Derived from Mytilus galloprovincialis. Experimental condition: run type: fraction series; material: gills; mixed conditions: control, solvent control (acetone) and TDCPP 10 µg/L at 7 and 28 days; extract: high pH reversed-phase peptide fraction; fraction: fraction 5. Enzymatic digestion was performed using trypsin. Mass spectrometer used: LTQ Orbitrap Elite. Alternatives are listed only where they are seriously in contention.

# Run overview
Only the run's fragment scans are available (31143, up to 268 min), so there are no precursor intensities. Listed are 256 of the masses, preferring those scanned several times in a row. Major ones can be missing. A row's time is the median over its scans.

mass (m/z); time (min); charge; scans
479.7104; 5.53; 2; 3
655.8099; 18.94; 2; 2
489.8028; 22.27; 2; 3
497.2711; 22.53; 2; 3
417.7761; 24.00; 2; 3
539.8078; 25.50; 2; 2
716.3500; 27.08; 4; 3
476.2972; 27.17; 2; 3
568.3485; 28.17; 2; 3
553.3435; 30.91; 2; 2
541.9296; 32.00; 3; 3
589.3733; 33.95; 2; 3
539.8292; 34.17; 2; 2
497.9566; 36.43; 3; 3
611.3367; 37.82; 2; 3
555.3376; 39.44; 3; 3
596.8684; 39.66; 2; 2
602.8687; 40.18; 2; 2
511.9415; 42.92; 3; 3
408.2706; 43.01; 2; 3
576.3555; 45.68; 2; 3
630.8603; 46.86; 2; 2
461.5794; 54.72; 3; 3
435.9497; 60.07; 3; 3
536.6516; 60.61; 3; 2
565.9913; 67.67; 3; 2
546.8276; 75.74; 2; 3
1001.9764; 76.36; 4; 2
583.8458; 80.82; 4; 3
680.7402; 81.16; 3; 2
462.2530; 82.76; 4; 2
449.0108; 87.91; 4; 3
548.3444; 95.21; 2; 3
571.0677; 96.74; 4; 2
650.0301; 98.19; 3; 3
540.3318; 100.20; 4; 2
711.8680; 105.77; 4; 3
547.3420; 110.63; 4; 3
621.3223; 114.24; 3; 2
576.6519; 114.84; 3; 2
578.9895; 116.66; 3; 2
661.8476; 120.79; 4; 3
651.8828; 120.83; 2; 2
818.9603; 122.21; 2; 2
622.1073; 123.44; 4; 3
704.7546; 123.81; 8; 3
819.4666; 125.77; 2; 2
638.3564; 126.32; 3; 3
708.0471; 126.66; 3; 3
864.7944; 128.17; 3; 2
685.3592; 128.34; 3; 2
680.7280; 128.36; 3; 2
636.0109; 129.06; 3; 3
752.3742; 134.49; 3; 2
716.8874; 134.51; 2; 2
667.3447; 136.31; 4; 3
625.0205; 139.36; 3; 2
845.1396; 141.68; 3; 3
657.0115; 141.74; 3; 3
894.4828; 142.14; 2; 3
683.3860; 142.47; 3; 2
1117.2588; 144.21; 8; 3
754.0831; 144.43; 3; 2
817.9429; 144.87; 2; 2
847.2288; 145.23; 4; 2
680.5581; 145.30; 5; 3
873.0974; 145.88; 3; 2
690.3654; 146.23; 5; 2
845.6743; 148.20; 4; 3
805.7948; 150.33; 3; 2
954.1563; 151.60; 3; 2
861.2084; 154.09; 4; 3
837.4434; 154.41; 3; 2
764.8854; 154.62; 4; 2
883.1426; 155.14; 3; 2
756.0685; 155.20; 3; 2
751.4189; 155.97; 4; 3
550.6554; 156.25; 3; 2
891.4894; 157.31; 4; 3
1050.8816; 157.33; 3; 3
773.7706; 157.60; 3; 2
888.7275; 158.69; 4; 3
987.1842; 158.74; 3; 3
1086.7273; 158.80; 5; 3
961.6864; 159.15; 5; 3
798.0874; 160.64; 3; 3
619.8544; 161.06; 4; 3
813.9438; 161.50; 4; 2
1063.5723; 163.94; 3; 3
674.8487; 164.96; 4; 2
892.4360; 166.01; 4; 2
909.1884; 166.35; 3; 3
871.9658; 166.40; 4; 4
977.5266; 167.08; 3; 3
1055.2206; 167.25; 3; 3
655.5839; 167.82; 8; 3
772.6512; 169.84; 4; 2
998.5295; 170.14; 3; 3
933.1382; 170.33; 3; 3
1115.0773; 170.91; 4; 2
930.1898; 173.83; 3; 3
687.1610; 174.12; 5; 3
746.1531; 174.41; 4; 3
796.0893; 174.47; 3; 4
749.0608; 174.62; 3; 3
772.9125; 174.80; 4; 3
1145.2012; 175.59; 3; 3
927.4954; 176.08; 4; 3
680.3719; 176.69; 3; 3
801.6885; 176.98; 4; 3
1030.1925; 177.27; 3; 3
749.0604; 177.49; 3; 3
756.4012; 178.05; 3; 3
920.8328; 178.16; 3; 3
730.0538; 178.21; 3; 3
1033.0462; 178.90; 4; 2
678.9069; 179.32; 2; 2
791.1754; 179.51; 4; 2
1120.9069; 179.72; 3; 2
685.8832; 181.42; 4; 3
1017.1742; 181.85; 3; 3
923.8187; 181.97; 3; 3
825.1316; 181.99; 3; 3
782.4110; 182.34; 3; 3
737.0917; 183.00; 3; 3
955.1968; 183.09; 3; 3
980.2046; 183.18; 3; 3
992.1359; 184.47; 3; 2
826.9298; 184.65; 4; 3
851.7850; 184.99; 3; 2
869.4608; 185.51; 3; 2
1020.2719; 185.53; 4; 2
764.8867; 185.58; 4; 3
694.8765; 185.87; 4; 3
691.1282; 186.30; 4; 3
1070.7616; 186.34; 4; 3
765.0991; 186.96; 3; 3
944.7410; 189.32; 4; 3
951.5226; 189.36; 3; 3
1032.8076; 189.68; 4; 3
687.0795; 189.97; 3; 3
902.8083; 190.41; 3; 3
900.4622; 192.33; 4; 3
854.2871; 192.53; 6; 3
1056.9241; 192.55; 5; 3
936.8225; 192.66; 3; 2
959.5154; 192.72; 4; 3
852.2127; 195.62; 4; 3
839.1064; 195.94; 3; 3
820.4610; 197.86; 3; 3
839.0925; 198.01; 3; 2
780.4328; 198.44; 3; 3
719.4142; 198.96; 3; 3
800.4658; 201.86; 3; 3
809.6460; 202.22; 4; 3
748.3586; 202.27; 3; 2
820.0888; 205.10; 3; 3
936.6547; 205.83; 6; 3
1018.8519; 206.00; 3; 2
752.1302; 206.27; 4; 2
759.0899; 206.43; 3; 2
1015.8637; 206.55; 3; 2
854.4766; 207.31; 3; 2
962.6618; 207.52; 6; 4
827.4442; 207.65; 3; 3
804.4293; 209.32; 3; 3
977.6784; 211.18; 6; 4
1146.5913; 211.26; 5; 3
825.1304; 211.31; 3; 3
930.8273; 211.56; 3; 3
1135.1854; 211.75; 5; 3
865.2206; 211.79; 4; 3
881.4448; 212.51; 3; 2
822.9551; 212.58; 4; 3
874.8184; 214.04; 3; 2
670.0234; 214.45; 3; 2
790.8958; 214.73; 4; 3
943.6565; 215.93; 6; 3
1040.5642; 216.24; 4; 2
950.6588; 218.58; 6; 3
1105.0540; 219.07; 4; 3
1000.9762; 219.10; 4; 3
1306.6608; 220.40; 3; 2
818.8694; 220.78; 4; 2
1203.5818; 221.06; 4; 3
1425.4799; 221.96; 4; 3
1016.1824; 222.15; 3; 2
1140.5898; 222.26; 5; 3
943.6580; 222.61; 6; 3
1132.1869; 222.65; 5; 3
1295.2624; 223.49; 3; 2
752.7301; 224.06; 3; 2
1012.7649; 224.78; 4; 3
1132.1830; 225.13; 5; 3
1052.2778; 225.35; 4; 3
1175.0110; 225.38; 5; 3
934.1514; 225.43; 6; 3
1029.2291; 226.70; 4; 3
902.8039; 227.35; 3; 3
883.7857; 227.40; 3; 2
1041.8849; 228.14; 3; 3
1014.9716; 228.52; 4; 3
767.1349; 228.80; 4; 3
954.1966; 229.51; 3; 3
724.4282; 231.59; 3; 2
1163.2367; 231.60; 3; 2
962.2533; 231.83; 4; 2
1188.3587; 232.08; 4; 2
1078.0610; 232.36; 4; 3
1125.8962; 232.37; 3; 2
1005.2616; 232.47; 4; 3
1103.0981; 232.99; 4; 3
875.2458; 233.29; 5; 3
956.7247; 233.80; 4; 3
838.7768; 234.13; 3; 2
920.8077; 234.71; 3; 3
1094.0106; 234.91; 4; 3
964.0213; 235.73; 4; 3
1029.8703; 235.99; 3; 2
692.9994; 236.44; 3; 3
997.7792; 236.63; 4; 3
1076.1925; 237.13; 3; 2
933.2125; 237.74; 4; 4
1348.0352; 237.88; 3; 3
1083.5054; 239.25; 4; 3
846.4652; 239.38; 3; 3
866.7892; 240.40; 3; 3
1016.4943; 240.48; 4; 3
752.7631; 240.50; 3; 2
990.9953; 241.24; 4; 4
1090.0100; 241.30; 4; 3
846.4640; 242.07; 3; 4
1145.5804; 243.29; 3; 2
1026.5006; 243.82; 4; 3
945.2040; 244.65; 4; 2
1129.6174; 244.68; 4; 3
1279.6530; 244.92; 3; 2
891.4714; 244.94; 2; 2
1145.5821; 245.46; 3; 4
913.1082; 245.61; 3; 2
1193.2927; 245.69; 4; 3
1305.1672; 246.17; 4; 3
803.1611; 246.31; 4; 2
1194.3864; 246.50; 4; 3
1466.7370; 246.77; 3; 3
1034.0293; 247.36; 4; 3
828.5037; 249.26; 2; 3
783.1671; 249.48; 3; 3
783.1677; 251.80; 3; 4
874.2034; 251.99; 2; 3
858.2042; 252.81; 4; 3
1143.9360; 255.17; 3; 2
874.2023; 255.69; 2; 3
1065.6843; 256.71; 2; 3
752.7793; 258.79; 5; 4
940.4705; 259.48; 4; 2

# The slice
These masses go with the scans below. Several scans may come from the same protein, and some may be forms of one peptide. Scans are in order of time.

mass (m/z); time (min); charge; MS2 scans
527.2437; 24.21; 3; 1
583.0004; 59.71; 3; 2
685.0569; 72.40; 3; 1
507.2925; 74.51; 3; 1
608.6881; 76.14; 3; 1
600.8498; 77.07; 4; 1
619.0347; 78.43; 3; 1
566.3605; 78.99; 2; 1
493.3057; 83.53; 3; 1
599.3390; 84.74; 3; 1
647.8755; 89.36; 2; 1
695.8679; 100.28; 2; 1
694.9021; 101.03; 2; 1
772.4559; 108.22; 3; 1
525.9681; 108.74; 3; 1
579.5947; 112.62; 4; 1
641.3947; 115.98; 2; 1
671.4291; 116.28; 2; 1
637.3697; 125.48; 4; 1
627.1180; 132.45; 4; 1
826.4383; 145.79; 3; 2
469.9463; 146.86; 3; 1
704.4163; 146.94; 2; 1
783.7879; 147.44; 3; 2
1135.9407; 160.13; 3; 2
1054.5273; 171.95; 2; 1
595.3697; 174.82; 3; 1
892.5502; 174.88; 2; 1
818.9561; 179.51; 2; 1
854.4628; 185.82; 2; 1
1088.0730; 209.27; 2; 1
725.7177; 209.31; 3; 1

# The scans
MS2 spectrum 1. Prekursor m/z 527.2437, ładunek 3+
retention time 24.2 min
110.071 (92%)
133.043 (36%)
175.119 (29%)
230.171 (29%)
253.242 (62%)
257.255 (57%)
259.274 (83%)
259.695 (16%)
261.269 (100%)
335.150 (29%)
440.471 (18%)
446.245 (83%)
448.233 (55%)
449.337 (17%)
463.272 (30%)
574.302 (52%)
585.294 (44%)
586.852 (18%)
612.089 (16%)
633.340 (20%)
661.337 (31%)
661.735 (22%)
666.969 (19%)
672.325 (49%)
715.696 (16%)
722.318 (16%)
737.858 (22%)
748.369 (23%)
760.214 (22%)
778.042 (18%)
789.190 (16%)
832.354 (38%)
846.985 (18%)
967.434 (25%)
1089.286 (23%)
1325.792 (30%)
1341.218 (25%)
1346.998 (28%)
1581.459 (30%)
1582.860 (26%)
Marked peaks: 175.119 [y1 +R], 335.150 [y2 +C[Carbamidomethyl]], 448.233 [y3 +I], 585.294 [y4 +H], 672.325 [y5 +S], 832.354 [y6 +C[Carbamidomethyl]], 446.245 [b2 +[TMT6plex]-TD], 574.302 [b3 +Q], 661.337 [b4 +S], 748.369 [b5 +S], 633.340 [a4], 110.071 [imm H], 133.043 [imm C(cam)], 230.171 [whole tag]
Possible peptides:
* [TMT6plex]-TDQSSC[Carbamidomethyl]SHIC[Carbamidomethyl]R, almost certain
Protein: Fibulin 1/2 (MGAL_10B085651, A0A8B6H7I9)

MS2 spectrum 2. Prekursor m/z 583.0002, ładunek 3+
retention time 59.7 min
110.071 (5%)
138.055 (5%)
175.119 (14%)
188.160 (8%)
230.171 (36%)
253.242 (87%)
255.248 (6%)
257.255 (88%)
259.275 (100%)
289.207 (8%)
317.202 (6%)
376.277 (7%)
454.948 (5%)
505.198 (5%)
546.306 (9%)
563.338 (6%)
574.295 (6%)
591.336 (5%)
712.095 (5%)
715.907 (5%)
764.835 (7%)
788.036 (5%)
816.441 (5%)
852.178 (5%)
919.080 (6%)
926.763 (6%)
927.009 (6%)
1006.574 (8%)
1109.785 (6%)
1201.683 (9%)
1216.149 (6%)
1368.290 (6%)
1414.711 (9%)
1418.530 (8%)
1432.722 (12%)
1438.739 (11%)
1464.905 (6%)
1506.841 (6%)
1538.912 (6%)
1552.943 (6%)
Marked peaks: 175.119 [y1 +R], 574.295 [y5], 1201.683 [y9], 715.907 [y12²⁺ +SAA], 317.202 [b1 +[TMT6plex]-S], 546.306 [b4 +SAA], 816.441 [b7 +QAA], 289.207 [a1], 230.171 [whole tag]
Possible peptides:
* [TMT6plex]-SSAAQAAK[TMT6plex]EAAQR, more likely than not
Protein: Far upstream element-binding protein (MGAL_10B027877, A0A8B6FWW3), if the peptide is right

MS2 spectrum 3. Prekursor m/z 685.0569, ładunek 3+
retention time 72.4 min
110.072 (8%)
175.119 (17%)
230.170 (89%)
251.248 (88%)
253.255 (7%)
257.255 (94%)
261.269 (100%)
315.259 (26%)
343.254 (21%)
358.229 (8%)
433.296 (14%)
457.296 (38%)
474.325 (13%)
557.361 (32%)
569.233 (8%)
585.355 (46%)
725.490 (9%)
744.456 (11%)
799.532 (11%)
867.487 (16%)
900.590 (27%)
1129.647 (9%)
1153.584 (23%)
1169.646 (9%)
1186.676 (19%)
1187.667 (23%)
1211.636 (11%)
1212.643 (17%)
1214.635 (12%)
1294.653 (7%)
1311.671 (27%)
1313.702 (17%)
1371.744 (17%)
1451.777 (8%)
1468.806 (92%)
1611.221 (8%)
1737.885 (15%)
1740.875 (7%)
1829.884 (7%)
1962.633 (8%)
Marked peaks: 175.119 [y1 +R], 799.532 [y5], 900.590 [y6 +T], 1129.647 [y9 +GGD], 1186.676 [y10 +G], 1371.744 [y12 +GQ], 1468.806 [y13 +P], 343.254 [b1 +[TMT6plex]-I], 457.296 [b2 +N], 585.355 [b3 +Q], 867.487 [b6 +PGQ], 1153.584 [b10], 725.490 [y4-NH3], 1169.646 [y10-NH3], 1451.777 [y13-NH3], 315.259 [a1], 557.361 [a3], 230.170 [whole tag]
Possible peptides:
* [TMT6plex]-INQPGQGGGDTGPLK[TMT6plex]R, almost certain
Protein: Far upstream element-binding protein (MGAL_10B027877, A0A8B6FWW3)

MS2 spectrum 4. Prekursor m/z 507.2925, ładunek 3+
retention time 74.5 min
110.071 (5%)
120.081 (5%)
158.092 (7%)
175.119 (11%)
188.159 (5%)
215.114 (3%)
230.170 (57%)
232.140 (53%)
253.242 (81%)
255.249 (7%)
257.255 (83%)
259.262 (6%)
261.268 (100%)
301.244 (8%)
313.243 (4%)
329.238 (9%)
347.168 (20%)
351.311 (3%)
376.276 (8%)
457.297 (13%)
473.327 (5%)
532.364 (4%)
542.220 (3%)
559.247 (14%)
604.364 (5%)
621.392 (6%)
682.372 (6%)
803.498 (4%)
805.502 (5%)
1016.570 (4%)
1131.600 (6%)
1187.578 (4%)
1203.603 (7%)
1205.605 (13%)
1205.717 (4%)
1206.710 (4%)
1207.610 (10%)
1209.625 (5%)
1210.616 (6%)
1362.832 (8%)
Marked peaks: 175.119 [y1 +R], 232.140 [y2 +G], 347.168 [y3 +D], 559.247 [y5 +PD], 329.238 [b1 +[TMT6plex]-V], 457.297 [b2 +Q], 604.364 [b3 +F], 158.092 [y1-NH3], 215.114 [y2-NH3], 542.220 [y5-NH3], 301.244 [a1], 120.081 [imm F], 230.170 [whole tag]
Possible peptides:
* [TMT6plex]-VQFK[TMT6plex]PDDGR, almost certain
Protein: Far upstream element-binding protein (MGAL_10B027877, A0A8B6FWW3)

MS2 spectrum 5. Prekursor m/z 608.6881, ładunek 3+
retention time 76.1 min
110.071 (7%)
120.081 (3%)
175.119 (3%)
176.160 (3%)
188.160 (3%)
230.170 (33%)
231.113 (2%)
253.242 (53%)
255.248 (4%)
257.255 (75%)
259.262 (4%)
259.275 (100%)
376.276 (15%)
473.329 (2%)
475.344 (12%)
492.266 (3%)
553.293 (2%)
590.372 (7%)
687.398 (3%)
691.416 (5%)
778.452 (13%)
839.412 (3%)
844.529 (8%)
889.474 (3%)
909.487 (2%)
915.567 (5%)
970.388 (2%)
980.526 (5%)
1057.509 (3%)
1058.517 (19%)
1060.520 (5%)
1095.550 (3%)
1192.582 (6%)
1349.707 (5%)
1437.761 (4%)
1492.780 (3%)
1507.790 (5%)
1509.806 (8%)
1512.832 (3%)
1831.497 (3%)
Marked peaks: 376.276 [y1 +K[TMT6plex]], 475.344 [y2 +V], 590.372 [y3 +D], 691.416 [y4 +T], 778.452 [y5 +S], 909.487 [y6 +M], 980.526 [y7 +A], 1095.550 [y8 +D], 844.529 [b4], 915.567 [b5 +A], 1349.707 [b9], 230.170 [whole tag]
Possible peptides:
* [TMT6plex]-K[TMT6plex]AADAMSTDVK[TMT6plex], almost certain
Protein: Protein disulfide-isomerase (MGAL_10B041861, A0A8B6G1S8)

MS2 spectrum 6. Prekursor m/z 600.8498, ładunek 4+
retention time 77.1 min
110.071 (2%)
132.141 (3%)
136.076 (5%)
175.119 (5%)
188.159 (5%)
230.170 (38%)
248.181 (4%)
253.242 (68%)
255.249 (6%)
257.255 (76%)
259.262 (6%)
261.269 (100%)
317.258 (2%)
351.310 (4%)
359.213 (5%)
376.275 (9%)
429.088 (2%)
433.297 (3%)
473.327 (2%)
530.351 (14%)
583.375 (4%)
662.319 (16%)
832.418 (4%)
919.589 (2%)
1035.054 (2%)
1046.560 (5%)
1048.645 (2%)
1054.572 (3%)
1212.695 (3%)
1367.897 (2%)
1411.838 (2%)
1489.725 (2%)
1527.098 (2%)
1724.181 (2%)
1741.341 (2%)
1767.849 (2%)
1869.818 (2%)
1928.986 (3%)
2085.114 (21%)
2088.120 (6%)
Marked peaks: 376.275 [y1 +K[TMT6plex]], 919.589 [y4 +GEK[TMT6plex]], 1048.645 [y5 +E], 359.213 [b1 +[TMT6plex]-E], 662.319 [b4 +STD], 832.418 [b6 +GL], 136.076 [imm Y], 230.170 [whole tag]
Possible peptides:
* [TMT6plex]-ESTDGLK[TMT6plex]YEGEK[TMT6plex]K[TMT6plex], highly likely
Protein: Protein disulfide-isomerase (MGAL_10B041861, A0A8B6G1S8)

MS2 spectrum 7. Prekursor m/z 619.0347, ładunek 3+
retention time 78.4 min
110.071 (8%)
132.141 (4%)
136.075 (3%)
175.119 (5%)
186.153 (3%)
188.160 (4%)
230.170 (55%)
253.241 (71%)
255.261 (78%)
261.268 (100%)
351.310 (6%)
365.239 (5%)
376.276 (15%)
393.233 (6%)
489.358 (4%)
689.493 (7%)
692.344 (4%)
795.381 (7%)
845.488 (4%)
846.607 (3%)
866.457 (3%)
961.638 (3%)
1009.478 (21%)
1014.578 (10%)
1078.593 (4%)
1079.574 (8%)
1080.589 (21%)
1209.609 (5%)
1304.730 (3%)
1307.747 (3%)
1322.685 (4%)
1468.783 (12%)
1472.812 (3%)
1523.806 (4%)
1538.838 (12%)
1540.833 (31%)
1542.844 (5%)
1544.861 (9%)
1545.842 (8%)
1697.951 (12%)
Marked peaks: 376.276 [y1 +K[TMT6plex]], 489.358 [y2 +I], 846.607 [y3 +K[TMT6plex]], 961.638 [y4 +D], 393.233 [b1 +[TMT6plex]-Y], 795.381 [b6], 1009.478 [b8 +VD], 365.239 [a1], 136.075 [imm Y], 230.170 [whole tag]
Possible peptides:
* [TMT6plex]-YGGSSNVDK[TMT6plex]IK[TMT6plex], highly likely
Protein: Protein disulfide-isomerase (MGAL_10B041861, A0A8B6G1S8)

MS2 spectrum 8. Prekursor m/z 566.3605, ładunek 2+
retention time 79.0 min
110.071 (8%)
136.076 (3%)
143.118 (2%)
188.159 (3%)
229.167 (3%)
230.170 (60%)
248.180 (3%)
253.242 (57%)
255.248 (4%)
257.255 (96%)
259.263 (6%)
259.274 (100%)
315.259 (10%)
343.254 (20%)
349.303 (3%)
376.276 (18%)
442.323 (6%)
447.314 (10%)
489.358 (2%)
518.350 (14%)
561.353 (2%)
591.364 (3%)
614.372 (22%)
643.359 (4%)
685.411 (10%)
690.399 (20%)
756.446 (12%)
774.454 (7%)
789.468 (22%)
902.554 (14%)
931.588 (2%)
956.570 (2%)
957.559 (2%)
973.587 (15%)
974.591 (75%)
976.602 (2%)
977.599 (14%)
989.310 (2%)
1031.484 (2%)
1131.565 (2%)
Marked peaks: 376.276 [y1 +K[TMT6plex]], 447.314 [y2 +A], 518.350 [y3 +A], 690.399 [y5 +GD], 789.468 [y6 +V], 343.254 [b1 +[TMT6plex]-L], 442.323 [b2 +V], 614.372 [b4 +GD], 685.411 [b5 +A], 756.446 [b6 +A], 315.259 [a1], 230.170 [whole tag]
Possible peptides:
* [TMT6plex]-LVGDAAK[TMT6plex], almost certain
Protein: a variant or close relative of Endoplasmic reticulum chaperone BIP (MGAL_10B043700, A0A8B6DZ82)

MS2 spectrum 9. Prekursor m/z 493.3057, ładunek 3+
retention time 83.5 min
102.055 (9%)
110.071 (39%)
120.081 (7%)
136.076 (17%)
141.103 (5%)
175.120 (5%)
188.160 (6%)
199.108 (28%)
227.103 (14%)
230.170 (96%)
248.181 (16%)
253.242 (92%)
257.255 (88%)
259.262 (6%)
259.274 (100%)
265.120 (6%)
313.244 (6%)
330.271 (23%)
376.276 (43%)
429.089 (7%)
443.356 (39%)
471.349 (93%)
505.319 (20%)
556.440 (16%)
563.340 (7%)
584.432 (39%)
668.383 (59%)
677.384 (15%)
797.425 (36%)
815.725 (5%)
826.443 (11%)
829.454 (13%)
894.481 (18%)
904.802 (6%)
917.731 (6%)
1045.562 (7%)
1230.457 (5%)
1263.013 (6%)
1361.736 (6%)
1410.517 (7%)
Marked peaks: 376.276 [y1 +K[TMT6plex]], 505.319 [y2 +E], 668.383 [y3 +Y], 797.425 [y4 +E], 894.481 [y5 +P], 471.349 [b2 +K[TMT6plex]L], 584.432 [b3 +I], 330.271 [a1], 443.356 [a2], 556.440 [a3], 102.055 [imm E], 136.076 [imm Y], 230.170 [whole tag]
Possible peptides:
* K[TMT6plex]LIPEYEK[TMT6plex], more likely than not
* [TMT6plex]-KLIPEYEK[TMT6plex], less likely
The peaks do not settle the modification site.
Protein: Protein disulfide-isomerase (MGAL_10B041861, A0A8B6G1S8)

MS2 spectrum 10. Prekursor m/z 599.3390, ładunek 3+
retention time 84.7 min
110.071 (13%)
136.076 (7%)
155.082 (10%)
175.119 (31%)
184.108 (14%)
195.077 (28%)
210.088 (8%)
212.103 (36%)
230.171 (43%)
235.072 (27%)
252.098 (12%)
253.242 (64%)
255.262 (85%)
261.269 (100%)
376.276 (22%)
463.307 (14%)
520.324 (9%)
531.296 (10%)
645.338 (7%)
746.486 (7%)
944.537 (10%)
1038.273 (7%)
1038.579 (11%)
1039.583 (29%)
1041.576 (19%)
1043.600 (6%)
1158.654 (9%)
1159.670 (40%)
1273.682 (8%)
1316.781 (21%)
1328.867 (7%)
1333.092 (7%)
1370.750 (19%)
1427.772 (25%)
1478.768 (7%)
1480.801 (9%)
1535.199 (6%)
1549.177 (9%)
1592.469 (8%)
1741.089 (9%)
Marked peaks: 175.119 [y1 +R], 520.324 [y4 +FVV], 1316.781 [y9], 212.103 [b2 +NP], 195.077 [b2-NH3], 252.098 [b3-NH3], 184.108 [a2], 230.171 [whole tag]
Possible peptides:
* NPGPNPNEK[TMT6plex]VFVVR, more likely than not
Protein: Far upstream element-binding protein (MGAL_10B027877, A0A8B6FWW3), if the peptide is right

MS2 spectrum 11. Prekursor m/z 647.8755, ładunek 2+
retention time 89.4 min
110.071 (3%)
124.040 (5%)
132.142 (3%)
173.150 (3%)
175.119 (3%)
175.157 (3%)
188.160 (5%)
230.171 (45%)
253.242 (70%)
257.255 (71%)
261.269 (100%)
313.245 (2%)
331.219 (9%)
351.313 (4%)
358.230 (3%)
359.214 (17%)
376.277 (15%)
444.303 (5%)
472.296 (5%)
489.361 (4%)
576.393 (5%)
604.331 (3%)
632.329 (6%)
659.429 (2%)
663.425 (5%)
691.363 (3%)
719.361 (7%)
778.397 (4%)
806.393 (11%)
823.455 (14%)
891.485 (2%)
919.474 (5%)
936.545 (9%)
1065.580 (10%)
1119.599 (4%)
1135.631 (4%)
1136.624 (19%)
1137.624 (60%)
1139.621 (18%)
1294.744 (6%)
Marked peaks: 376.277 [y1 +K[TMT6plex]], 489.361 [y2 +L], 576.393 [y3 +S], 663.425 [y4 +S], 823.455 [y5 +C[Carbamidomethyl]], 936.545 [y6 +L], 359.214 [b1 +[TMT6plex]-E], 472.296 [b2 +L], 632.329 [b3 +C[Carbamidomethyl]], 719.361 [b4 +S], 806.393 [b5 +S], 919.474 [b6 +L], 331.219 [a1], 444.303 [a2], 604.331 [a3], 691.363 [a4], 778.397 [a5], 891.485 [a6], 1294.744 [prec], 230.171 [whole tag]
Possible peptides:
* [TMT6plex]-ELC[Carbamidomethyl]SSLK[TMT6plex], highly likely
Protein: Dynein axonemal assembly factor 5 TPR repeats domain-containing protein (MGAL_10B021926, A0A8B6HS34)

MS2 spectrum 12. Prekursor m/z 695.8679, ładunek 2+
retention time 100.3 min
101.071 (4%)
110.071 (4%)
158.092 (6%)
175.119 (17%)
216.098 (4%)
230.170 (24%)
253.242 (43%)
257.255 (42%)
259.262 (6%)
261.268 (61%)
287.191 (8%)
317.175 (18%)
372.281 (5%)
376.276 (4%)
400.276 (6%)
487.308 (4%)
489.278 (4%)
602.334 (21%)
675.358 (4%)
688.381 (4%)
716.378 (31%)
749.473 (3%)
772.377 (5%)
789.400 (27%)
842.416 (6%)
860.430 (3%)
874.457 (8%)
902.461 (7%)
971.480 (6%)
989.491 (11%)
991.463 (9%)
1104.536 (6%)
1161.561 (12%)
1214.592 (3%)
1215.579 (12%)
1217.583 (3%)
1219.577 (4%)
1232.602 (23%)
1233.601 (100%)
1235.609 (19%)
Marked peaks: 175.119 [y1 +R], 489.278 [y4 +SQV], 675.358 [y5 +W], 789.400 [y6 +N], 991.463 [y8 +SD], 1104.536 [y9 +L], 287.191 [b1 +[TMT6plex]-G], 400.276 [b2 +L], 487.308 [b3 +S], 602.334 [b4 +D], 716.378 [b5 +N], 902.461 [b6 +W], 989.491 [b7 +S], 158.092 [y1-NH3], 772.377 [y6-NH3], 971.480 [b7-H2O], 372.281 [a2], 688.381 [a5], 874.457 [a6], 101.071 [imm Q], 230.170 [whole tag]
Possible peptides:
* [TMT6plex]-GLSDNWSQVR, almost certain
Protein: Dynein axonemal assembly factor 5 TPR repeats domain-containing protein (MGAL_10B021926, A0A8B6HS34)

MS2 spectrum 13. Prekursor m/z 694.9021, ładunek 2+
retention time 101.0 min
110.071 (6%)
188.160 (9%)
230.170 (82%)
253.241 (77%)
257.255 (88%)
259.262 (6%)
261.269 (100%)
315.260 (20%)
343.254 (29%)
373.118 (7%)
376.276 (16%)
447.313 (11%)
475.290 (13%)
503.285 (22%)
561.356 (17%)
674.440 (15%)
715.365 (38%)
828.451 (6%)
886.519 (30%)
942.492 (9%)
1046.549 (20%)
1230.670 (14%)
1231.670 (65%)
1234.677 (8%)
Marked peaks: 376.276 [y1 +K[TMT6plex]], 447.313 [y2 +A], 561.356 [y3 +N], 674.440 [y4 +I], 886.519 [y6 +PD], 1046.549 [y7 +C[Carbamidomethyl]], 343.254 [b1 +[TMT6plex]-L], 503.285 [b2 +C[Carbamidomethyl]], 715.365 [b4 +PD], 828.451 [b5 +I], 942.492 [b6 +N], 315.260 [a1], 475.290 [a2], 373.118 [C[Carbamidomethyl]PD internal], 230.170 [whole tag]
Possible peptides:
* [TMT6plex]-LC[Carbamidomethyl]PDINAK[TMT6plex], almost certain
Protein: Tyrosine-protein kinase shark (MGAL_10B045549, A0A8B6FTS3)

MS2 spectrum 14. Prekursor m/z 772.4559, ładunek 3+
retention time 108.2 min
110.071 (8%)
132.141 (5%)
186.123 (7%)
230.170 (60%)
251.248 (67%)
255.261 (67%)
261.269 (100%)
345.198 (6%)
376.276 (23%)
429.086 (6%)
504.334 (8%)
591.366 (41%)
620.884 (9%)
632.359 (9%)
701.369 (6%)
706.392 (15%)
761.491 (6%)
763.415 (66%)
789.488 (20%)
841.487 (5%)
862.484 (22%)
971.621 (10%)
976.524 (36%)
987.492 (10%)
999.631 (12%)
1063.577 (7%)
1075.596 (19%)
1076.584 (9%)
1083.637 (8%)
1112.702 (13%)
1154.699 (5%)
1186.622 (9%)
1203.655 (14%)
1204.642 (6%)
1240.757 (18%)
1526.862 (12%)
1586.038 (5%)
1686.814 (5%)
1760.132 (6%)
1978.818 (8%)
Marked peaks: 376.276 [y1 +K[TMT6plex]], 504.334 [y2 +Q], 591.366 [y3 +S], 706.392 [y4 +D], 763.415 [y5 +G], 862.484 [y6 +V], 976.524 [y7 +N], 1075.596 [y8 +V], 1203.655 [y9 +Q], 1526.862 [y12 +PII], 345.198 [b1 +[TMT6plex]-N[Deamidated]], 789.488 [b3 +SK[TMT6plex]], 999.631 [b5 +PI], 1112.702 [b6 +I], 1240.757 [b7 +Q], 620.884 [b7²⁺], 1186.622 [y9-NH3], 761.491 [a3], 230.170 [whole tag]
Possible peptides:
* [TMT6plex]-N[Deamidated]SK[TMT6plex]PIIQVNVGDSQK[TMT6plex], almost certain
Protein: Endoplasmic reticulum chaperone BIP (MGAL_10B043700, A0A8B6DZ82)

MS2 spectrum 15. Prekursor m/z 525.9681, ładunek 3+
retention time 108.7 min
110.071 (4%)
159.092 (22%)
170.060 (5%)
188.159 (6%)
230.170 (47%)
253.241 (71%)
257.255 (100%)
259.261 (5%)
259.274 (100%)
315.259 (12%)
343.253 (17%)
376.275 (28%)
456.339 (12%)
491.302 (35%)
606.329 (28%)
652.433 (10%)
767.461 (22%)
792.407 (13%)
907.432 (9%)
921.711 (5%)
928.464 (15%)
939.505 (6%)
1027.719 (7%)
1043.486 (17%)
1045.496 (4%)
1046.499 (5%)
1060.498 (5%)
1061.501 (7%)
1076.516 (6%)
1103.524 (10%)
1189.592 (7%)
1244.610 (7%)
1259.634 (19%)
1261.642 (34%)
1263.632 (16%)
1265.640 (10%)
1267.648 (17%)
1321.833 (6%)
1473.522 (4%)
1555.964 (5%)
Marked peaks: 376.275 [y1 +K[TMT6plex]], 491.302 [y2 +D], 606.329 [y3 +D], 792.407 [y4 +W], 907.432 [y5 +D], 343.253 [b1 +[TMT6plex]-L], 456.339 [b2 +I], 1046.499 [y6-NH3], 1103.524 [y7-NH3], 652.433 [b4-NH3], 767.461 [b5-NH3], 315.259 [a1], 159.092 [imm W], 230.170 [whole tag]
Possible peptides:
* [TMT6plex]-LIGRDWDDK[TMT6plex], almost certain
Protein: Endoplasmic reticulum chaperone BIP (MGAL_10B043700, A0A8B6DZ82)

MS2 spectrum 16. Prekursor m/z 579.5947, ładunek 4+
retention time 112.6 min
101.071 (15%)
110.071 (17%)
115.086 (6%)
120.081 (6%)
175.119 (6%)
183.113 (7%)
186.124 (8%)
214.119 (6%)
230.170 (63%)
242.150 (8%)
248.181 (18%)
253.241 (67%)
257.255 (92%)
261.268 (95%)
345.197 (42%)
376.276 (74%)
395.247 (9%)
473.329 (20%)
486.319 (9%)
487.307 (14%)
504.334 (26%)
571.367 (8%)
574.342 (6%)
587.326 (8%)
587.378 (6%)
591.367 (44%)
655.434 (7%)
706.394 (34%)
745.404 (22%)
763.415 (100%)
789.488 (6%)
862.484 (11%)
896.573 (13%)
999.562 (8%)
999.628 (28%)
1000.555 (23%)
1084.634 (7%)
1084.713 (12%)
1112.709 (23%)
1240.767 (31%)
Same neutral mass as scan 14, in a different charge state, but 4 min later. The peaks in common include that scan's b6, b7, y1, y2, y3, y4, y5 and y6.
Marked peaks: 376.276 [y1 +K[TMT6plex]], 504.334 [y2 +Q], 591.367 [y3 +S], 706.394 [y4 +D], 763.415 [y5 +G], 862.484 [y6 +V], 345.197 [b1 +[TMT6plex]-N[Deamidated]], 789.488 [b3 +SK[TMT6plex]], 395.247 [b3²⁺], 999.628 [b5 +PI], 1112.709 [b6 +I], 1240.767 [b7 +Q], 487.307 [y2-NH3], 574.342 [y3-NH3], 745.404 [y5-H2O], 1084.713 [a6], 186.124 [VN-CO internal], 214.119 [VN internal], 242.150 [IQ internal], 655.434 [SK[TMT6plex]PI internal], 101.071 [imm Q], 230.170 [whole tag]
Possible peptides:
* [TMT6plex]-N[Deamidated]SK[TMT6plex]PIIQVNVGDSQK[TMT6plex], almost certain
Protein: Endoplasmic reticulum chaperone BIP (MGAL_10B043700, A0A8B6DZ82)

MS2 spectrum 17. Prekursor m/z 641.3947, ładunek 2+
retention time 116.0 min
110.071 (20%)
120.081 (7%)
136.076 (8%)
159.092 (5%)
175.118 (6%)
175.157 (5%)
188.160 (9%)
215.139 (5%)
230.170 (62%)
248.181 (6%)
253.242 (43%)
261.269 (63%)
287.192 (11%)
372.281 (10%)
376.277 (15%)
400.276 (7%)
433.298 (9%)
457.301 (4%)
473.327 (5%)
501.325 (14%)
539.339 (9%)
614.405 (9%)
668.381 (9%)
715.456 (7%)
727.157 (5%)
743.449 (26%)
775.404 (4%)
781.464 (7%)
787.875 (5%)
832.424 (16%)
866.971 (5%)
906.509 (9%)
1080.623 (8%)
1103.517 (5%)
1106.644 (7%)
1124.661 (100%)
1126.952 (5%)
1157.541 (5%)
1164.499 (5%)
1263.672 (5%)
Marked peaks: 376.277 [y1 +K[TMT6plex]], 539.339 [y2 +Y], 668.381 [y3 +E], 781.464 [y4 +L], 287.192 [b1 +[TMT6plex]-G], 400.276 [b2 +L], 501.325 [b3 +T], 614.405 [b4 +L], 743.449 [b5 +E], 906.509 [b6 +Y], 372.281 [a2], 473.327 [a3], 715.456 [a5], 136.076 [imm Y], 230.170 [whole tag]
Possible peptides:
* [TMT6plex]-GLTLEYK[TMT6plex], highly likely
Protein: Uncharacterized protein (MGAL_10B060743, A0A8B6F2H5)

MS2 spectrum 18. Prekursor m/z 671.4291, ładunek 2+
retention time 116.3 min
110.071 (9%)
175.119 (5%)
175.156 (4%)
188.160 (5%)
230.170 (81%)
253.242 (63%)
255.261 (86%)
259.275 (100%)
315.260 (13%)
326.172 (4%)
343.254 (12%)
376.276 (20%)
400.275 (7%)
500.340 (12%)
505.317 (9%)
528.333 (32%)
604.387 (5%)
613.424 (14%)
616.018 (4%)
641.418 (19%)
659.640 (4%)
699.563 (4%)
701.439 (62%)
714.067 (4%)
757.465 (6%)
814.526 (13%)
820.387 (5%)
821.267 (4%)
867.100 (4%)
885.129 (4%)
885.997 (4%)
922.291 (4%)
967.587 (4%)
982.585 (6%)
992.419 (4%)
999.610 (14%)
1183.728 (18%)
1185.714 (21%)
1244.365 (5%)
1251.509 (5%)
Marked peaks: 376.276 [y1 +K[TMT6plex]], 505.317 [y2 +E], 604.387 [y3 +V], 701.439 [y4 +P], 814.526 [y5 +L], 999.610 [y7 +GQ], 343.254 [b1 +[TMT6plex]-I], 400.275 [b2 +G], 528.333 [b3 +Q], 641.418 [b4 +L], 982.585 [y7-NH3], 315.260 [a1], 500.340 [a3], 613.424 [a4], 326.172 [PVE internal], 230.170 [whole tag]
Possible peptides:
* [TMT6plex]-IGQLPVEK[TMT6plex], almost certain
Protein: Solute carrier family 66 member 2 (MGAL_10B059205, A0A8B6E042)

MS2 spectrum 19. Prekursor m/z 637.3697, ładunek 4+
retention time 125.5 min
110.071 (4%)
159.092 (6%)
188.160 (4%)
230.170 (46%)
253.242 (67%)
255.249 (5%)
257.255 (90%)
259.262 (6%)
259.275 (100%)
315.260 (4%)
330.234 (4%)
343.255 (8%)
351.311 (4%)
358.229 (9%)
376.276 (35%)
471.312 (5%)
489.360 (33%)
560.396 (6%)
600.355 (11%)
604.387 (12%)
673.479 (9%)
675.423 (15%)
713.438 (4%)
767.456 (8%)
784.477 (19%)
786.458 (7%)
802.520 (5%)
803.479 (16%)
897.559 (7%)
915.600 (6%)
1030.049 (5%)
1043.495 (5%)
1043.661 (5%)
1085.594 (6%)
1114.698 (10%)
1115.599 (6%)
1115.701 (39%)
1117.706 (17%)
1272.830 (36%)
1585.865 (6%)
Marked peaks: 376.276 [y1 +K[TMT6plex]], 489.360 [y2 +I], 604.387 [y3 +D], 675.423 [y4 +A], 803.479 [y5 +Q], 343.255 [b1 +[TMT6plex]-L], 1085.594 [b7], 786.458 [y5-NH3], 767.456 [b5-NH3], 315.260 [a1], 159.092 [imm W], 230.170 [whole tag]
Possible peptides:
* [TMT6plex]-LIGRDWDDK[TMT6plex]SVQADIK[TMT6plex], almost certain
Protein: Endoplasmic reticulum chaperone BIP (MGAL_10B043700, A0A8B6DZ82)

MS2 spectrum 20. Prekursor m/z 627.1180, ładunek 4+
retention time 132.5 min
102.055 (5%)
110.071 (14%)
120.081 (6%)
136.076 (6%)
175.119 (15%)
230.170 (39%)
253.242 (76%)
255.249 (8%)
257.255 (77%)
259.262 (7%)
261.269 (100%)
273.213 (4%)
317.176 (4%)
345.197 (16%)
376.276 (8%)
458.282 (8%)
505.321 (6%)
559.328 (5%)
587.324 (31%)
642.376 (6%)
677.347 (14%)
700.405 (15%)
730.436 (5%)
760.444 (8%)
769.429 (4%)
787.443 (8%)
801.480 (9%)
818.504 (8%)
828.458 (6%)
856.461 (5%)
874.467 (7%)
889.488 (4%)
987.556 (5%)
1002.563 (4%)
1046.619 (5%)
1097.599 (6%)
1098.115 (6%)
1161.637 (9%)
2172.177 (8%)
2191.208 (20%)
Marked peaks: 175.119 [y1 +R], 818.504 [y5], 1046.619 [y7 +EV], 1161.637 [y8 +D], 345.197 [b1 +[TMT6plex]-D], 458.282 [b2 +L], 587.324 [b3 +E], 700.405 [b4 +I], 787.443 [b5 +S], 874.467 [b6 +S], 987.556 [b7 +L], 801.480 [y5-NH3], 769.429 [b5-H2O], 856.461 [b6-H2O], 559.328 [a3], 102.055 [imm E], 230.170 [whole tag]
Possible peptides:
* [TMT6plex]-DLEISSLK[TMT6plex]DEVANTK[TMT6plex]R, almost certain
Protein: Golgi integral membrane protein 4 (MGAL_10B053528, A0A8B6G398)

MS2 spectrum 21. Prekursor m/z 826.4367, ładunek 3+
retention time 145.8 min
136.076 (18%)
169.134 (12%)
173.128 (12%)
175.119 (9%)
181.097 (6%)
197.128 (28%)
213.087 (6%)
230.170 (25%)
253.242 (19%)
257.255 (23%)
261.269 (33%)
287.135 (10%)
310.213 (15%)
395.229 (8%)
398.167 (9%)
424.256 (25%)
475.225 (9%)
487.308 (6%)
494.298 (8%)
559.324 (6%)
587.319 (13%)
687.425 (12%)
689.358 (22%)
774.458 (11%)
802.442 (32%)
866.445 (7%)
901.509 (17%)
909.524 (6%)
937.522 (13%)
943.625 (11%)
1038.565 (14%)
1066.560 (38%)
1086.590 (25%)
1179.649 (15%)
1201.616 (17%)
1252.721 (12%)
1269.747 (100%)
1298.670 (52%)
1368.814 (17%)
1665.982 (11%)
Marked peaks: -
Possible peptides: unidentified

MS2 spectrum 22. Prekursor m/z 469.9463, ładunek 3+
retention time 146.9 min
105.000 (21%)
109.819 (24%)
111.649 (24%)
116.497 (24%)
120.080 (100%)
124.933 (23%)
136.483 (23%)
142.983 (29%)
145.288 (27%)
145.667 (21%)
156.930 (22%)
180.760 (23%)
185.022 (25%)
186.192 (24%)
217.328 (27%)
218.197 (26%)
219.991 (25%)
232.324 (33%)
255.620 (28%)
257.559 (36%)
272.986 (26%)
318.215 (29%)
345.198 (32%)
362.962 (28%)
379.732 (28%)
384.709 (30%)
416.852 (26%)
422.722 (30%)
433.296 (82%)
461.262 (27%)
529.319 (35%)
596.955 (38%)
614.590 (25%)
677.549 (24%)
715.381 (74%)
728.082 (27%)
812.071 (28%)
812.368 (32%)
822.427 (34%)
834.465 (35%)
Marked peaks: 433.296 [y2 +GK[TMT6plex]], 345.198 [b1 +[TMT6plex]-D], 529.319 [b3 +IA], 715.381 [b5 +EG], 120.080 [imm F]
Possible peptides:
* [TMT6plex]-DIAEGFLGK[TMT6plex], highly likely
Protein: Endoplasmic reticulum chaperone BIP (MGAL_10B043700, A0A8B6DZ82)

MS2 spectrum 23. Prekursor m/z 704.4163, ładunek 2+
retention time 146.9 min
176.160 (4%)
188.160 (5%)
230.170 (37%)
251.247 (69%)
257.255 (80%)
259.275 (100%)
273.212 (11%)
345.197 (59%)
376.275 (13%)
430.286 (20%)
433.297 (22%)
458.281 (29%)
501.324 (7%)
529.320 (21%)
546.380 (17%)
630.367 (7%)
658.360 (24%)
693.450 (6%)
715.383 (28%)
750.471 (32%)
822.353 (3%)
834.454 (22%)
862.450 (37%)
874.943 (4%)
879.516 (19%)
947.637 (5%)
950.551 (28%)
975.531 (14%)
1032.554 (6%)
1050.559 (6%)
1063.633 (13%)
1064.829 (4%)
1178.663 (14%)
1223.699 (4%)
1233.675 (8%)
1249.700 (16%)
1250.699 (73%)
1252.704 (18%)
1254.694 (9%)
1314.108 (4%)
The same neutral mass as scan 22, at another charge and at about the same time. Shared peaks include that scan's b1, b3, b5 and y2.
Marked peaks: 376.275 [y1 +K[TMT6plex]], 433.297 [y2 +G], 546.380 [y3 +L], 693.450 [y4 +F], 750.471 [y5 +G], 879.516 [y6 +E], 950.551 [y7 +A], 1063.633 [y8 +I], 345.197 [b1 +[TMT6plex]-D], 458.281 [b2 +I], 529.320 [b3 +A], 658.360 [b4 +E], 715.383 [b5 +G], 862.450 [b6 +F], 975.531 [b7 +L], 1032.554 [b8 +G], 430.286 [a2], 501.324 [a3], 630.367 [a4], 834.454 [a6], 230.170 [whole tag]
Possible peptides:
* [TMT6plex]-DIAEGFLGK[TMT6plex], almost certain
Protein: Endoplasmic reticulum chaperone BIP (MGAL_10B043700, A0A8B6DZ82)

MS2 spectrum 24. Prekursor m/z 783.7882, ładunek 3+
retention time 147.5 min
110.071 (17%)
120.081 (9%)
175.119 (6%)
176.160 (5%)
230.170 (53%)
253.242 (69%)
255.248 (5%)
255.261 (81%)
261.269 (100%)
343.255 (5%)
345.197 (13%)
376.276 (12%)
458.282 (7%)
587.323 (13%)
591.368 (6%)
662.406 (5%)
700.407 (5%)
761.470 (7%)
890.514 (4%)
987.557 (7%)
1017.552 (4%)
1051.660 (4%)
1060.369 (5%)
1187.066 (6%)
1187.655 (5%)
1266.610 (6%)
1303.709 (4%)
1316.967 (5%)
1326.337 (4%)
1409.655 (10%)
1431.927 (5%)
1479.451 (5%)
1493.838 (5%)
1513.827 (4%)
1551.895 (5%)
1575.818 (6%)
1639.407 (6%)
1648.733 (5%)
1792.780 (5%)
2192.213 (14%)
Compared with scan 20, the neutral mass is about 156.10 Da lighter. Recurring here: scan 20's b1, b2, b3, b4 and b7. Moved by the same mass: scan 20's y5 to 662.406 (y4 here), y7 to 890.514 (y6 here).
Marked peaks: 376.276 [y1 +K[TMT6plex]], 591.368 [y3 +NT], 662.406 [y4 +A], 761.470 [y5 +V], 890.514 [y6 +E], 345.197 [b1 +[TMT6plex]-D], 458.282 [b2 +L], 587.323 [b3 +E], 700.407 [b4 +I], 987.557 [b7 +SSL], 230.170 [whole tag]
Possible peptides:
* [TMT6plex]-DLEISSLK[TMT6plex]DEVANTK[TMT6plex], highly likely
Protein: Golgi integral membrane protein 4 (MGAL_10B053528, A0A8B6G398)

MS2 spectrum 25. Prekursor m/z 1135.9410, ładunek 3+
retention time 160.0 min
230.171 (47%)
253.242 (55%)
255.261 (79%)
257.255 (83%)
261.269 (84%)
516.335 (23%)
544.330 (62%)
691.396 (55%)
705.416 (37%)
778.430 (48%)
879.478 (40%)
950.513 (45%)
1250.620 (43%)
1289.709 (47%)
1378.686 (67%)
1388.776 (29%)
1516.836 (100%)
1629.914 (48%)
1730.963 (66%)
Marked peaks: 705.416 [y4], 1289.709 [y9], 1388.776 [y10 +V], 1516.836 [y11 +Q], 1629.914 [y12 +I], 1730.963 [y13 +T], 544.330 [b3 +[TMT6plex]-SQV], 691.396 [b4 +F], 778.430 [b5 +S], 879.478 [b6 +T], 950.513 [b7 +A], 1250.620 [b10 +ADN], 1378.686 [b11 +Q], 516.335 [a3], 230.171 [whole tag]
Possible peptides:
* [TMT6plex]-SQVFSTAADNQPTVTIQVLEGERPMTK[TMT6plex], almost certain
Protein: Endoplasmic reticulum chaperone BIP (MGAL_10B043700, A0A8B6DZ82)

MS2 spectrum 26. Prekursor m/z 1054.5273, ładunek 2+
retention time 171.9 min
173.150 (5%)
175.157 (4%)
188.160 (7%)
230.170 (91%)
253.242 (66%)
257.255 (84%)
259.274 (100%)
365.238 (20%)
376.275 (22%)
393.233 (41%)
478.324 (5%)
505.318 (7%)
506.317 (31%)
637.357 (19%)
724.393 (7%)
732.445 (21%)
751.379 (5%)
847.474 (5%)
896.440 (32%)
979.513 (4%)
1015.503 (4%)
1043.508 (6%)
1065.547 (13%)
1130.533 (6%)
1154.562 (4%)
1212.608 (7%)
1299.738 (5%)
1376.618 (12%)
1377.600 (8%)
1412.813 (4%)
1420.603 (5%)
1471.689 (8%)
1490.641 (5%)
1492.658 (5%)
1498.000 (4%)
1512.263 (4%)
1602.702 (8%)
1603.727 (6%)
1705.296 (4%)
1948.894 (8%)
Marked peaks: 376.275 [y1 +K[TMT6plex]], 505.318 [y2 +E], 732.445 [y4 +NL], 847.474 [y5 +D], 1065.547 [y7 +SM], 1212.608 [y8 +F], 1471.689 [y11 +SGD], 393.233 [b1 +[TMT6plex]-Y], 506.317 [b2 +I], 637.357 [b3 +M], 724.393 [b4 +S], 896.440 [b6 +GD], 1043.508 [b7 +F], 1130.533 [b8 +S], 1376.618 [b10 +MD], 1490.641 [b11 +N], 1603.727 [b12 +L], 365.238 [a1], 478.324 [a2], 230.170 [whole tag]
Possible peptides:
* [TMT6plex]-YIMSGDFSMDNLEK[TMT6plex], almost certain
Protein: Protein disulfide-isomerase (MGAL_10B041861, A0A8B6G1S8)

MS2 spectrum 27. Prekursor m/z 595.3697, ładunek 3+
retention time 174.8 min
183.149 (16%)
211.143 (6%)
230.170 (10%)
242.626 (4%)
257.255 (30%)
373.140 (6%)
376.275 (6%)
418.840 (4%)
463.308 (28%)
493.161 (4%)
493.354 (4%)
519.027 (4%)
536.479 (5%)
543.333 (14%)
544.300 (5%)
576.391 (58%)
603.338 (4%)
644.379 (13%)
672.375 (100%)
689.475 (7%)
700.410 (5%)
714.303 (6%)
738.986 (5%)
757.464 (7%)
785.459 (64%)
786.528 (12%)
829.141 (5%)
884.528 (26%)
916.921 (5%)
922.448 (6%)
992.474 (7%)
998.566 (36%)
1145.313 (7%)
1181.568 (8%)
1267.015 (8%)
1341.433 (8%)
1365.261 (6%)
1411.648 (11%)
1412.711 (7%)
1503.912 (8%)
Marked peaks: -
Possible peptides: no reliable match

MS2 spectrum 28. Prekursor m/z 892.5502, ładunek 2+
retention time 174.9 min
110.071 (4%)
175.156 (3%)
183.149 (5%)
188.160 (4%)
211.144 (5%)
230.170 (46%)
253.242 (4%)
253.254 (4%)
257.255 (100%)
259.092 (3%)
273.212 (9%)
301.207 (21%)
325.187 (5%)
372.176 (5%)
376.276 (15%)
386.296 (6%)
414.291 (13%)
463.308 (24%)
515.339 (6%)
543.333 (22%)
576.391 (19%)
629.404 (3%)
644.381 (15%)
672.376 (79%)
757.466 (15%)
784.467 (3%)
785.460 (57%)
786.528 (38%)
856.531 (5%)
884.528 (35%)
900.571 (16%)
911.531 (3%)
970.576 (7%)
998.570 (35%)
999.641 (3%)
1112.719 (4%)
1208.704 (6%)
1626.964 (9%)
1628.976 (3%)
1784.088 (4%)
Marked peaks: -
Possible peptides: unidentified

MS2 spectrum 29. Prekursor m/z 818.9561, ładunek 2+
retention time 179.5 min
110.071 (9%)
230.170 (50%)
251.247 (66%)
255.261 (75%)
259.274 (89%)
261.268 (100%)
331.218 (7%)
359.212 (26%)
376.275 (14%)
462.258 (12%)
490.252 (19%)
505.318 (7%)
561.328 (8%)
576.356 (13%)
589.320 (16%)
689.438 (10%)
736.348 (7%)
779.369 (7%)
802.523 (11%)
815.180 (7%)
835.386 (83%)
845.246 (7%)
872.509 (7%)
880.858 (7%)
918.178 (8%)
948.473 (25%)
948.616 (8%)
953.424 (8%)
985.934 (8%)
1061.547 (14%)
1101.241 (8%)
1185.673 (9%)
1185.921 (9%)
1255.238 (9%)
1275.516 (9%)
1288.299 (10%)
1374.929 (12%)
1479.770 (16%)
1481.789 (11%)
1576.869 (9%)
Marked peaks: 376.275 [y1 +K[TMT6plex]], 505.318 [y2 +E], 576.356 [y3 +A], 689.438 [y4 +L], 802.523 [y5 +L], 359.212 [b1 +[TMT6plex]-E], 490.252 [b2 +M], 589.320 [b3 +V], 835.386 [b5 +MD], 948.473 [b6 +L], 1061.547 [b7 +L], 331.218 [a1], 462.258 [a2], 561.328 [a3], 230.170 [whole tag]
Possible peptides:
* [TMT6plex]-EMVMDLLAEK[TMT6plex], almost certain
Protein: Far upstream element-binding protein (MGAL_10B027877, A0A8B6FWW3)

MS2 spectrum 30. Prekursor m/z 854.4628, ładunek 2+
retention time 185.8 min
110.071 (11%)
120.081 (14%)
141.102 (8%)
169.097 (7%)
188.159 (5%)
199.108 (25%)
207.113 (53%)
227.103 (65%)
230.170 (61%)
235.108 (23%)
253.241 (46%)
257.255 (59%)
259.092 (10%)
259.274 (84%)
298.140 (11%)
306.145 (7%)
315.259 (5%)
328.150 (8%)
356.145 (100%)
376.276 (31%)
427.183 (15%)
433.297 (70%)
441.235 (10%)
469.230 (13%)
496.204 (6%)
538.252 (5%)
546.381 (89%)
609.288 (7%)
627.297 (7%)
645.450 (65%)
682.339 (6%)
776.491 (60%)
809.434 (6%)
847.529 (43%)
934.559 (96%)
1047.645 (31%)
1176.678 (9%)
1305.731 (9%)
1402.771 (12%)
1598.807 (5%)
Marked peaks: 376.276 [y1 +K[TMT6plex]], 433.297 [y2 +G], 546.381 [y3 +L], 645.450 [y4 +V], 776.491 [y5 +M], 847.529 [y6 +A], 934.559 [y7 +S], 1047.645 [y8 +I], 1176.678 [y9 +E], 1305.731 [y10 +E], 1402.771 [y11 +P], 235.108 [b2 +SF], 306.145 [b3 +A], 207.113 [a2], 141.102 [AP-CO internal], 169.097 [AP internal], 199.108 [PE-CO internal], 227.103 [PE internal], 259.092 [EE internal], 298.140 [APE internal], 356.145 [PEE internal], 427.183 [APEE internal], 469.230 [PEEI internal], 627.297 [PEEISA internal], 120.081 [imm F], 230.170 [whole tag]
Possible peptides:
* SFAPEEISAMVLGK[TMT6plex], almost certain
Protein: Endoplasmic reticulum chaperone BIP (MGAL_10B043700, A0A8B6DZ82)

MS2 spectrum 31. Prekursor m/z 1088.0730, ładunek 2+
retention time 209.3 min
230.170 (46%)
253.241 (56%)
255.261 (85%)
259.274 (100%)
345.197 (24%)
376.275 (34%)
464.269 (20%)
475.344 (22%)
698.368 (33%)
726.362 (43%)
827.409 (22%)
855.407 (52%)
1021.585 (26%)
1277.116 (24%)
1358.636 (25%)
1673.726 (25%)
Marked peaks: 376.275 [y1 +K[TMT6plex]], 475.344 [y2 +V], 1021.585 [y7], 345.197 [b1 +[TMT6plex]-D], 726.362 [b4 +FSF], 855.407 [b5 +E], 1358.636 [b10], 464.269 [a2], 698.368 [a4], 827.409 [a5], 230.170 [whole tag]
Possible peptides:
* [TMT6plex]-DFSFELGEFGLNDVK[TMT6plex], almost certain
Protein: Protein disulfide-isomerase (MGAL_10B041861, A0A8B6G1S8)

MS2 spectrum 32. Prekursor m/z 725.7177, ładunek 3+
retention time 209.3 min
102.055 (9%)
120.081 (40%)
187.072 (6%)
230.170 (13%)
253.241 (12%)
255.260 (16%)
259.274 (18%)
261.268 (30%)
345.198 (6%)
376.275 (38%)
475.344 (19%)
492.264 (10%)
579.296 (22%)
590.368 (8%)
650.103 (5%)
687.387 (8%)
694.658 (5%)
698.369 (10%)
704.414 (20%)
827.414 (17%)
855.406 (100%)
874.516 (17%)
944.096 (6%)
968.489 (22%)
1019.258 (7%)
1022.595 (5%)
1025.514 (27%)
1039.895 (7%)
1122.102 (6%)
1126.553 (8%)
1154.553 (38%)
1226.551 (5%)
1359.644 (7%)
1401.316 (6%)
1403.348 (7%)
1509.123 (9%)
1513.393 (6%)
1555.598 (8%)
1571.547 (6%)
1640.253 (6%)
Same neutral mass as scan 31, at another charge and at about the same time. The peaks in common include that scan's b1, b5, y1 and y2.
Marked peaks: 376.275 [y1 +K[TMT6plex]], 475.344 [y2 +V], 590.368 [y3 +D], 704.414 [y4 +N], 874.516 [y6 +GL], 345.198 [b1 +[TMT6plex]-D], 492.264 [b2 +F], 579.296 [b3 +S], 855.406 [b5 +FE], 968.489 [b6 +L], 1025.514 [b7 +G], 1154.553 [b8 +E], 687.387 [y4-NH3], 827.414 [a5], 1126.553 [a8], 187.072 [GE internal], 102.055 [imm E], 120.081 [imm F], 230.170 [whole tag]
Possible peptides:
* [TMT6plex]-DFSFELGEFGLNDVK[TMT6plex], almost certain
Protein: Protein disulfide-isomerase (MGAL_10B041861, A0A8B6G1S8)

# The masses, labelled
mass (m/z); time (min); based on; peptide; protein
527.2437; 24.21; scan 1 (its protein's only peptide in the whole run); [TMT6plex]-TDQSSC[Carbamidomethyl]SHIC[Carbamidomethyl]R; Fibulin 1/2 (A0A8B6H7I9) (rests on one peptide)
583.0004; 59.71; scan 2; [TMT6plex]-SSAAQAAK[TMT6plex]EAAQR (uncertain); Far upstream element-binding protein (A0A8B6FWW3), if the peptide is right
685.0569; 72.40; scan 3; [TMT6plex]-INQPGQGGGDTGPLK[TMT6plex]R; Far upstream element-binding protein (A0A8B6FWW3)
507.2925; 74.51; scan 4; [TMT6plex]-VQFK[TMT6plex]PDDGR; Far upstream element-binding protein (A0A8B6FWW3)
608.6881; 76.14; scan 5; [TMT6plex]-K[TMT6plex]AADAMSTDVK[TMT6plex]; Protein disulfide-isomerase (A0A8B6G1S8)
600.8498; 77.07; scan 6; [TMT6plex]-ESTDGLK[TMT6plex]YEGEK[TMT6plex]K[TMT6plex]; Protein disulfide-isomerase (A0A8B6G1S8)
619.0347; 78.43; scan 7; [TMT6plex]-YGGSSNVDK[TMT6plex]IK[TMT6plex]; Protein disulfide-isomerase (A0A8B6G1S8)
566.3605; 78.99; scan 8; [TMT6plex]-LVGDAAK[TMT6plex]; a variant or close relative of Endoplasmic reticulum chaperone BIP (A0A8B6DZ82)
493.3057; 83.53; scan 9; K[TMT6plex]LIPEYEK[TMT6plex] (site uncertain); Protein disulfide-isomerase (A0A8B6G1S8)
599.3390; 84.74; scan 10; NPGPNPNEK[TMT6plex]VFVVR (uncertain); Far upstream element-binding protein (A0A8B6FWW3), if the peptide is right
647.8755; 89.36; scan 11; [TMT6plex]-ELC[Carbamidomethyl]SSLK[TMT6plex]; Dynein axonemal assembly factor 5 TPR repeats domain-containing protein (A0A8B6HS34)
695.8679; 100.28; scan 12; [TMT6plex]-GLSDNWSQVR; Dynein axonemal assembly factor 5 TPR repeats domain-containing protein (A0A8B6HS34)
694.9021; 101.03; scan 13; [TMT6plex]-LC[Carbamidomethyl]PDINAK[TMT6plex]; Tyrosine-protein kinase shark (A0A8B6FTS3)
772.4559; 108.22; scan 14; [TMT6plex]-N[Deamidated]SK[TMT6plex]PIIQVNVGDSQK[TMT6plex]; Endoplasmic reticulum chaperone BIP (A0A8B6DZ82)
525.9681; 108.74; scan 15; [TMT6plex]-LIGRDWDDK[TMT6plex]; Endoplasmic reticulum chaperone BIP (A0A8B6DZ82)
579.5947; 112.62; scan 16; [TMT6plex]-N[Deamidated]SK[TMT6plex]PIIQVNVGDSQK[TMT6plex]; Endoplasmic reticulum chaperone BIP (A0A8B6DZ82)
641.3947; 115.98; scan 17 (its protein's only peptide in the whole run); [TMT6plex]-GLTLEYK[TMT6plex]; Uncharacterized protein (A0A8B6F2H5) (rests on one peptide)
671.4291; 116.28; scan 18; [TMT6plex]-IGQLPVEK[TMT6plex]; Solute carrier family 66 member 2 (A0A8B6E042)
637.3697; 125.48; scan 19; [TMT6plex]-LIGRDWDDK[TMT6plex]SVQADIK[TMT6plex]; Endoplasmic reticulum chaperone BIP (A0A8B6DZ82)
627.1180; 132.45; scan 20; [TMT6plex]-DLEISSLK[TMT6plex]DEVANTK[TMT6plex]R; Golgi integral membrane protein 4 (A0A8B6G398)
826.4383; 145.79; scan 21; no label; -
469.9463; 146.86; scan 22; [TMT6plex]-DIAEGFLGK[TMT6plex]; Endoplasmic reticulum chaperone BIP (A0A8B6DZ82)
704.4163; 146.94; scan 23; [TMT6plex]-DIAEGFLGK[TMT6plex]; Endoplasmic reticulum chaperone BIP (A0A8B6DZ82)
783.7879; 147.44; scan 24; [TMT6plex]-DLEISSLK[TMT6plex]DEVANTK[TMT6plex]; Golgi integral membrane protein 4 (A0A8B6G398)
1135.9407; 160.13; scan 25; [TMT6plex]-SQVFSTAADNQPTVTIQVLEGERPMTK[TMT6plex]; Endoplasmic reticulum chaperone BIP (A0A8B6DZ82)
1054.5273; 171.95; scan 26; [TMT6plex]-YIMSGDFSMDNLEK[TMT6plex]; Protein disulfide-isomerase (A0A8B6G1S8)
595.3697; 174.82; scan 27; no label; -
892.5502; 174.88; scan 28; no label; -
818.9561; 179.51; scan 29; [TMT6plex]-EMVMDLLAEK[TMT6plex]; Far upstream element-binding protein (A0A8B6FWW3)
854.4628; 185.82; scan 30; SFAPEEISAMVLGK[TMT6plex]; Endoplasmic reticulum chaperone BIP (A0A8B6DZ82)
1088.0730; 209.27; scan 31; [TMT6plex]-DFSFELGEFGLNDVK[TMT6plex]; Protein disulfide-isomerase (A0A8B6G1S8)
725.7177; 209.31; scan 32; [TMT6plex]-DFSFELGEFGLNDVK[TMT6plex]; Protein disulfide-isomerase (A0A8B6G1S8)

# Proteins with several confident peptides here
- Scans 3, 4 and 29: 3 peptides of Far upstream element-binding protein (MGAL_10B027877, A0A8B6FWW3). These scans cover residues 30-45, 274-283 and 334-342 of its 727 residues. Scans 2 and 10 may belong here too.
- Scans 5, 6, 7, 9, 26, 31 and 32: 6 peptides of Protein disulfide-isomerase (MGAL_10B041861, A0A8B6G1S8). These scans cover residues 51-58, 165-175, 213-223, 294-308, 324-337 and 469-481 of its 492 residues.
- Scans 8, 14, 15, 16, 19, 22, 23, 25 and 30: 7 peptides of Endoplasmic reticulum chaperone BIP (MGAL_10B043700, A0A8B6DZ82) or of its close relatives.
- Scans 11 and 12: 2 peptides of Dynein axonemal assembly factor 5 TPR repeats domain-containing protein (MGAL_10B021926, A0A8B6HS34). These scans cover residues 8-14 and 269-278 of its 677 residues.
- Scans 20 and 24: 2 peptides of Golgi integral membrane protein 4 (MGAL_10B053528, A0A8B6G398). These scans cover residues 135-150 of its 543 residues.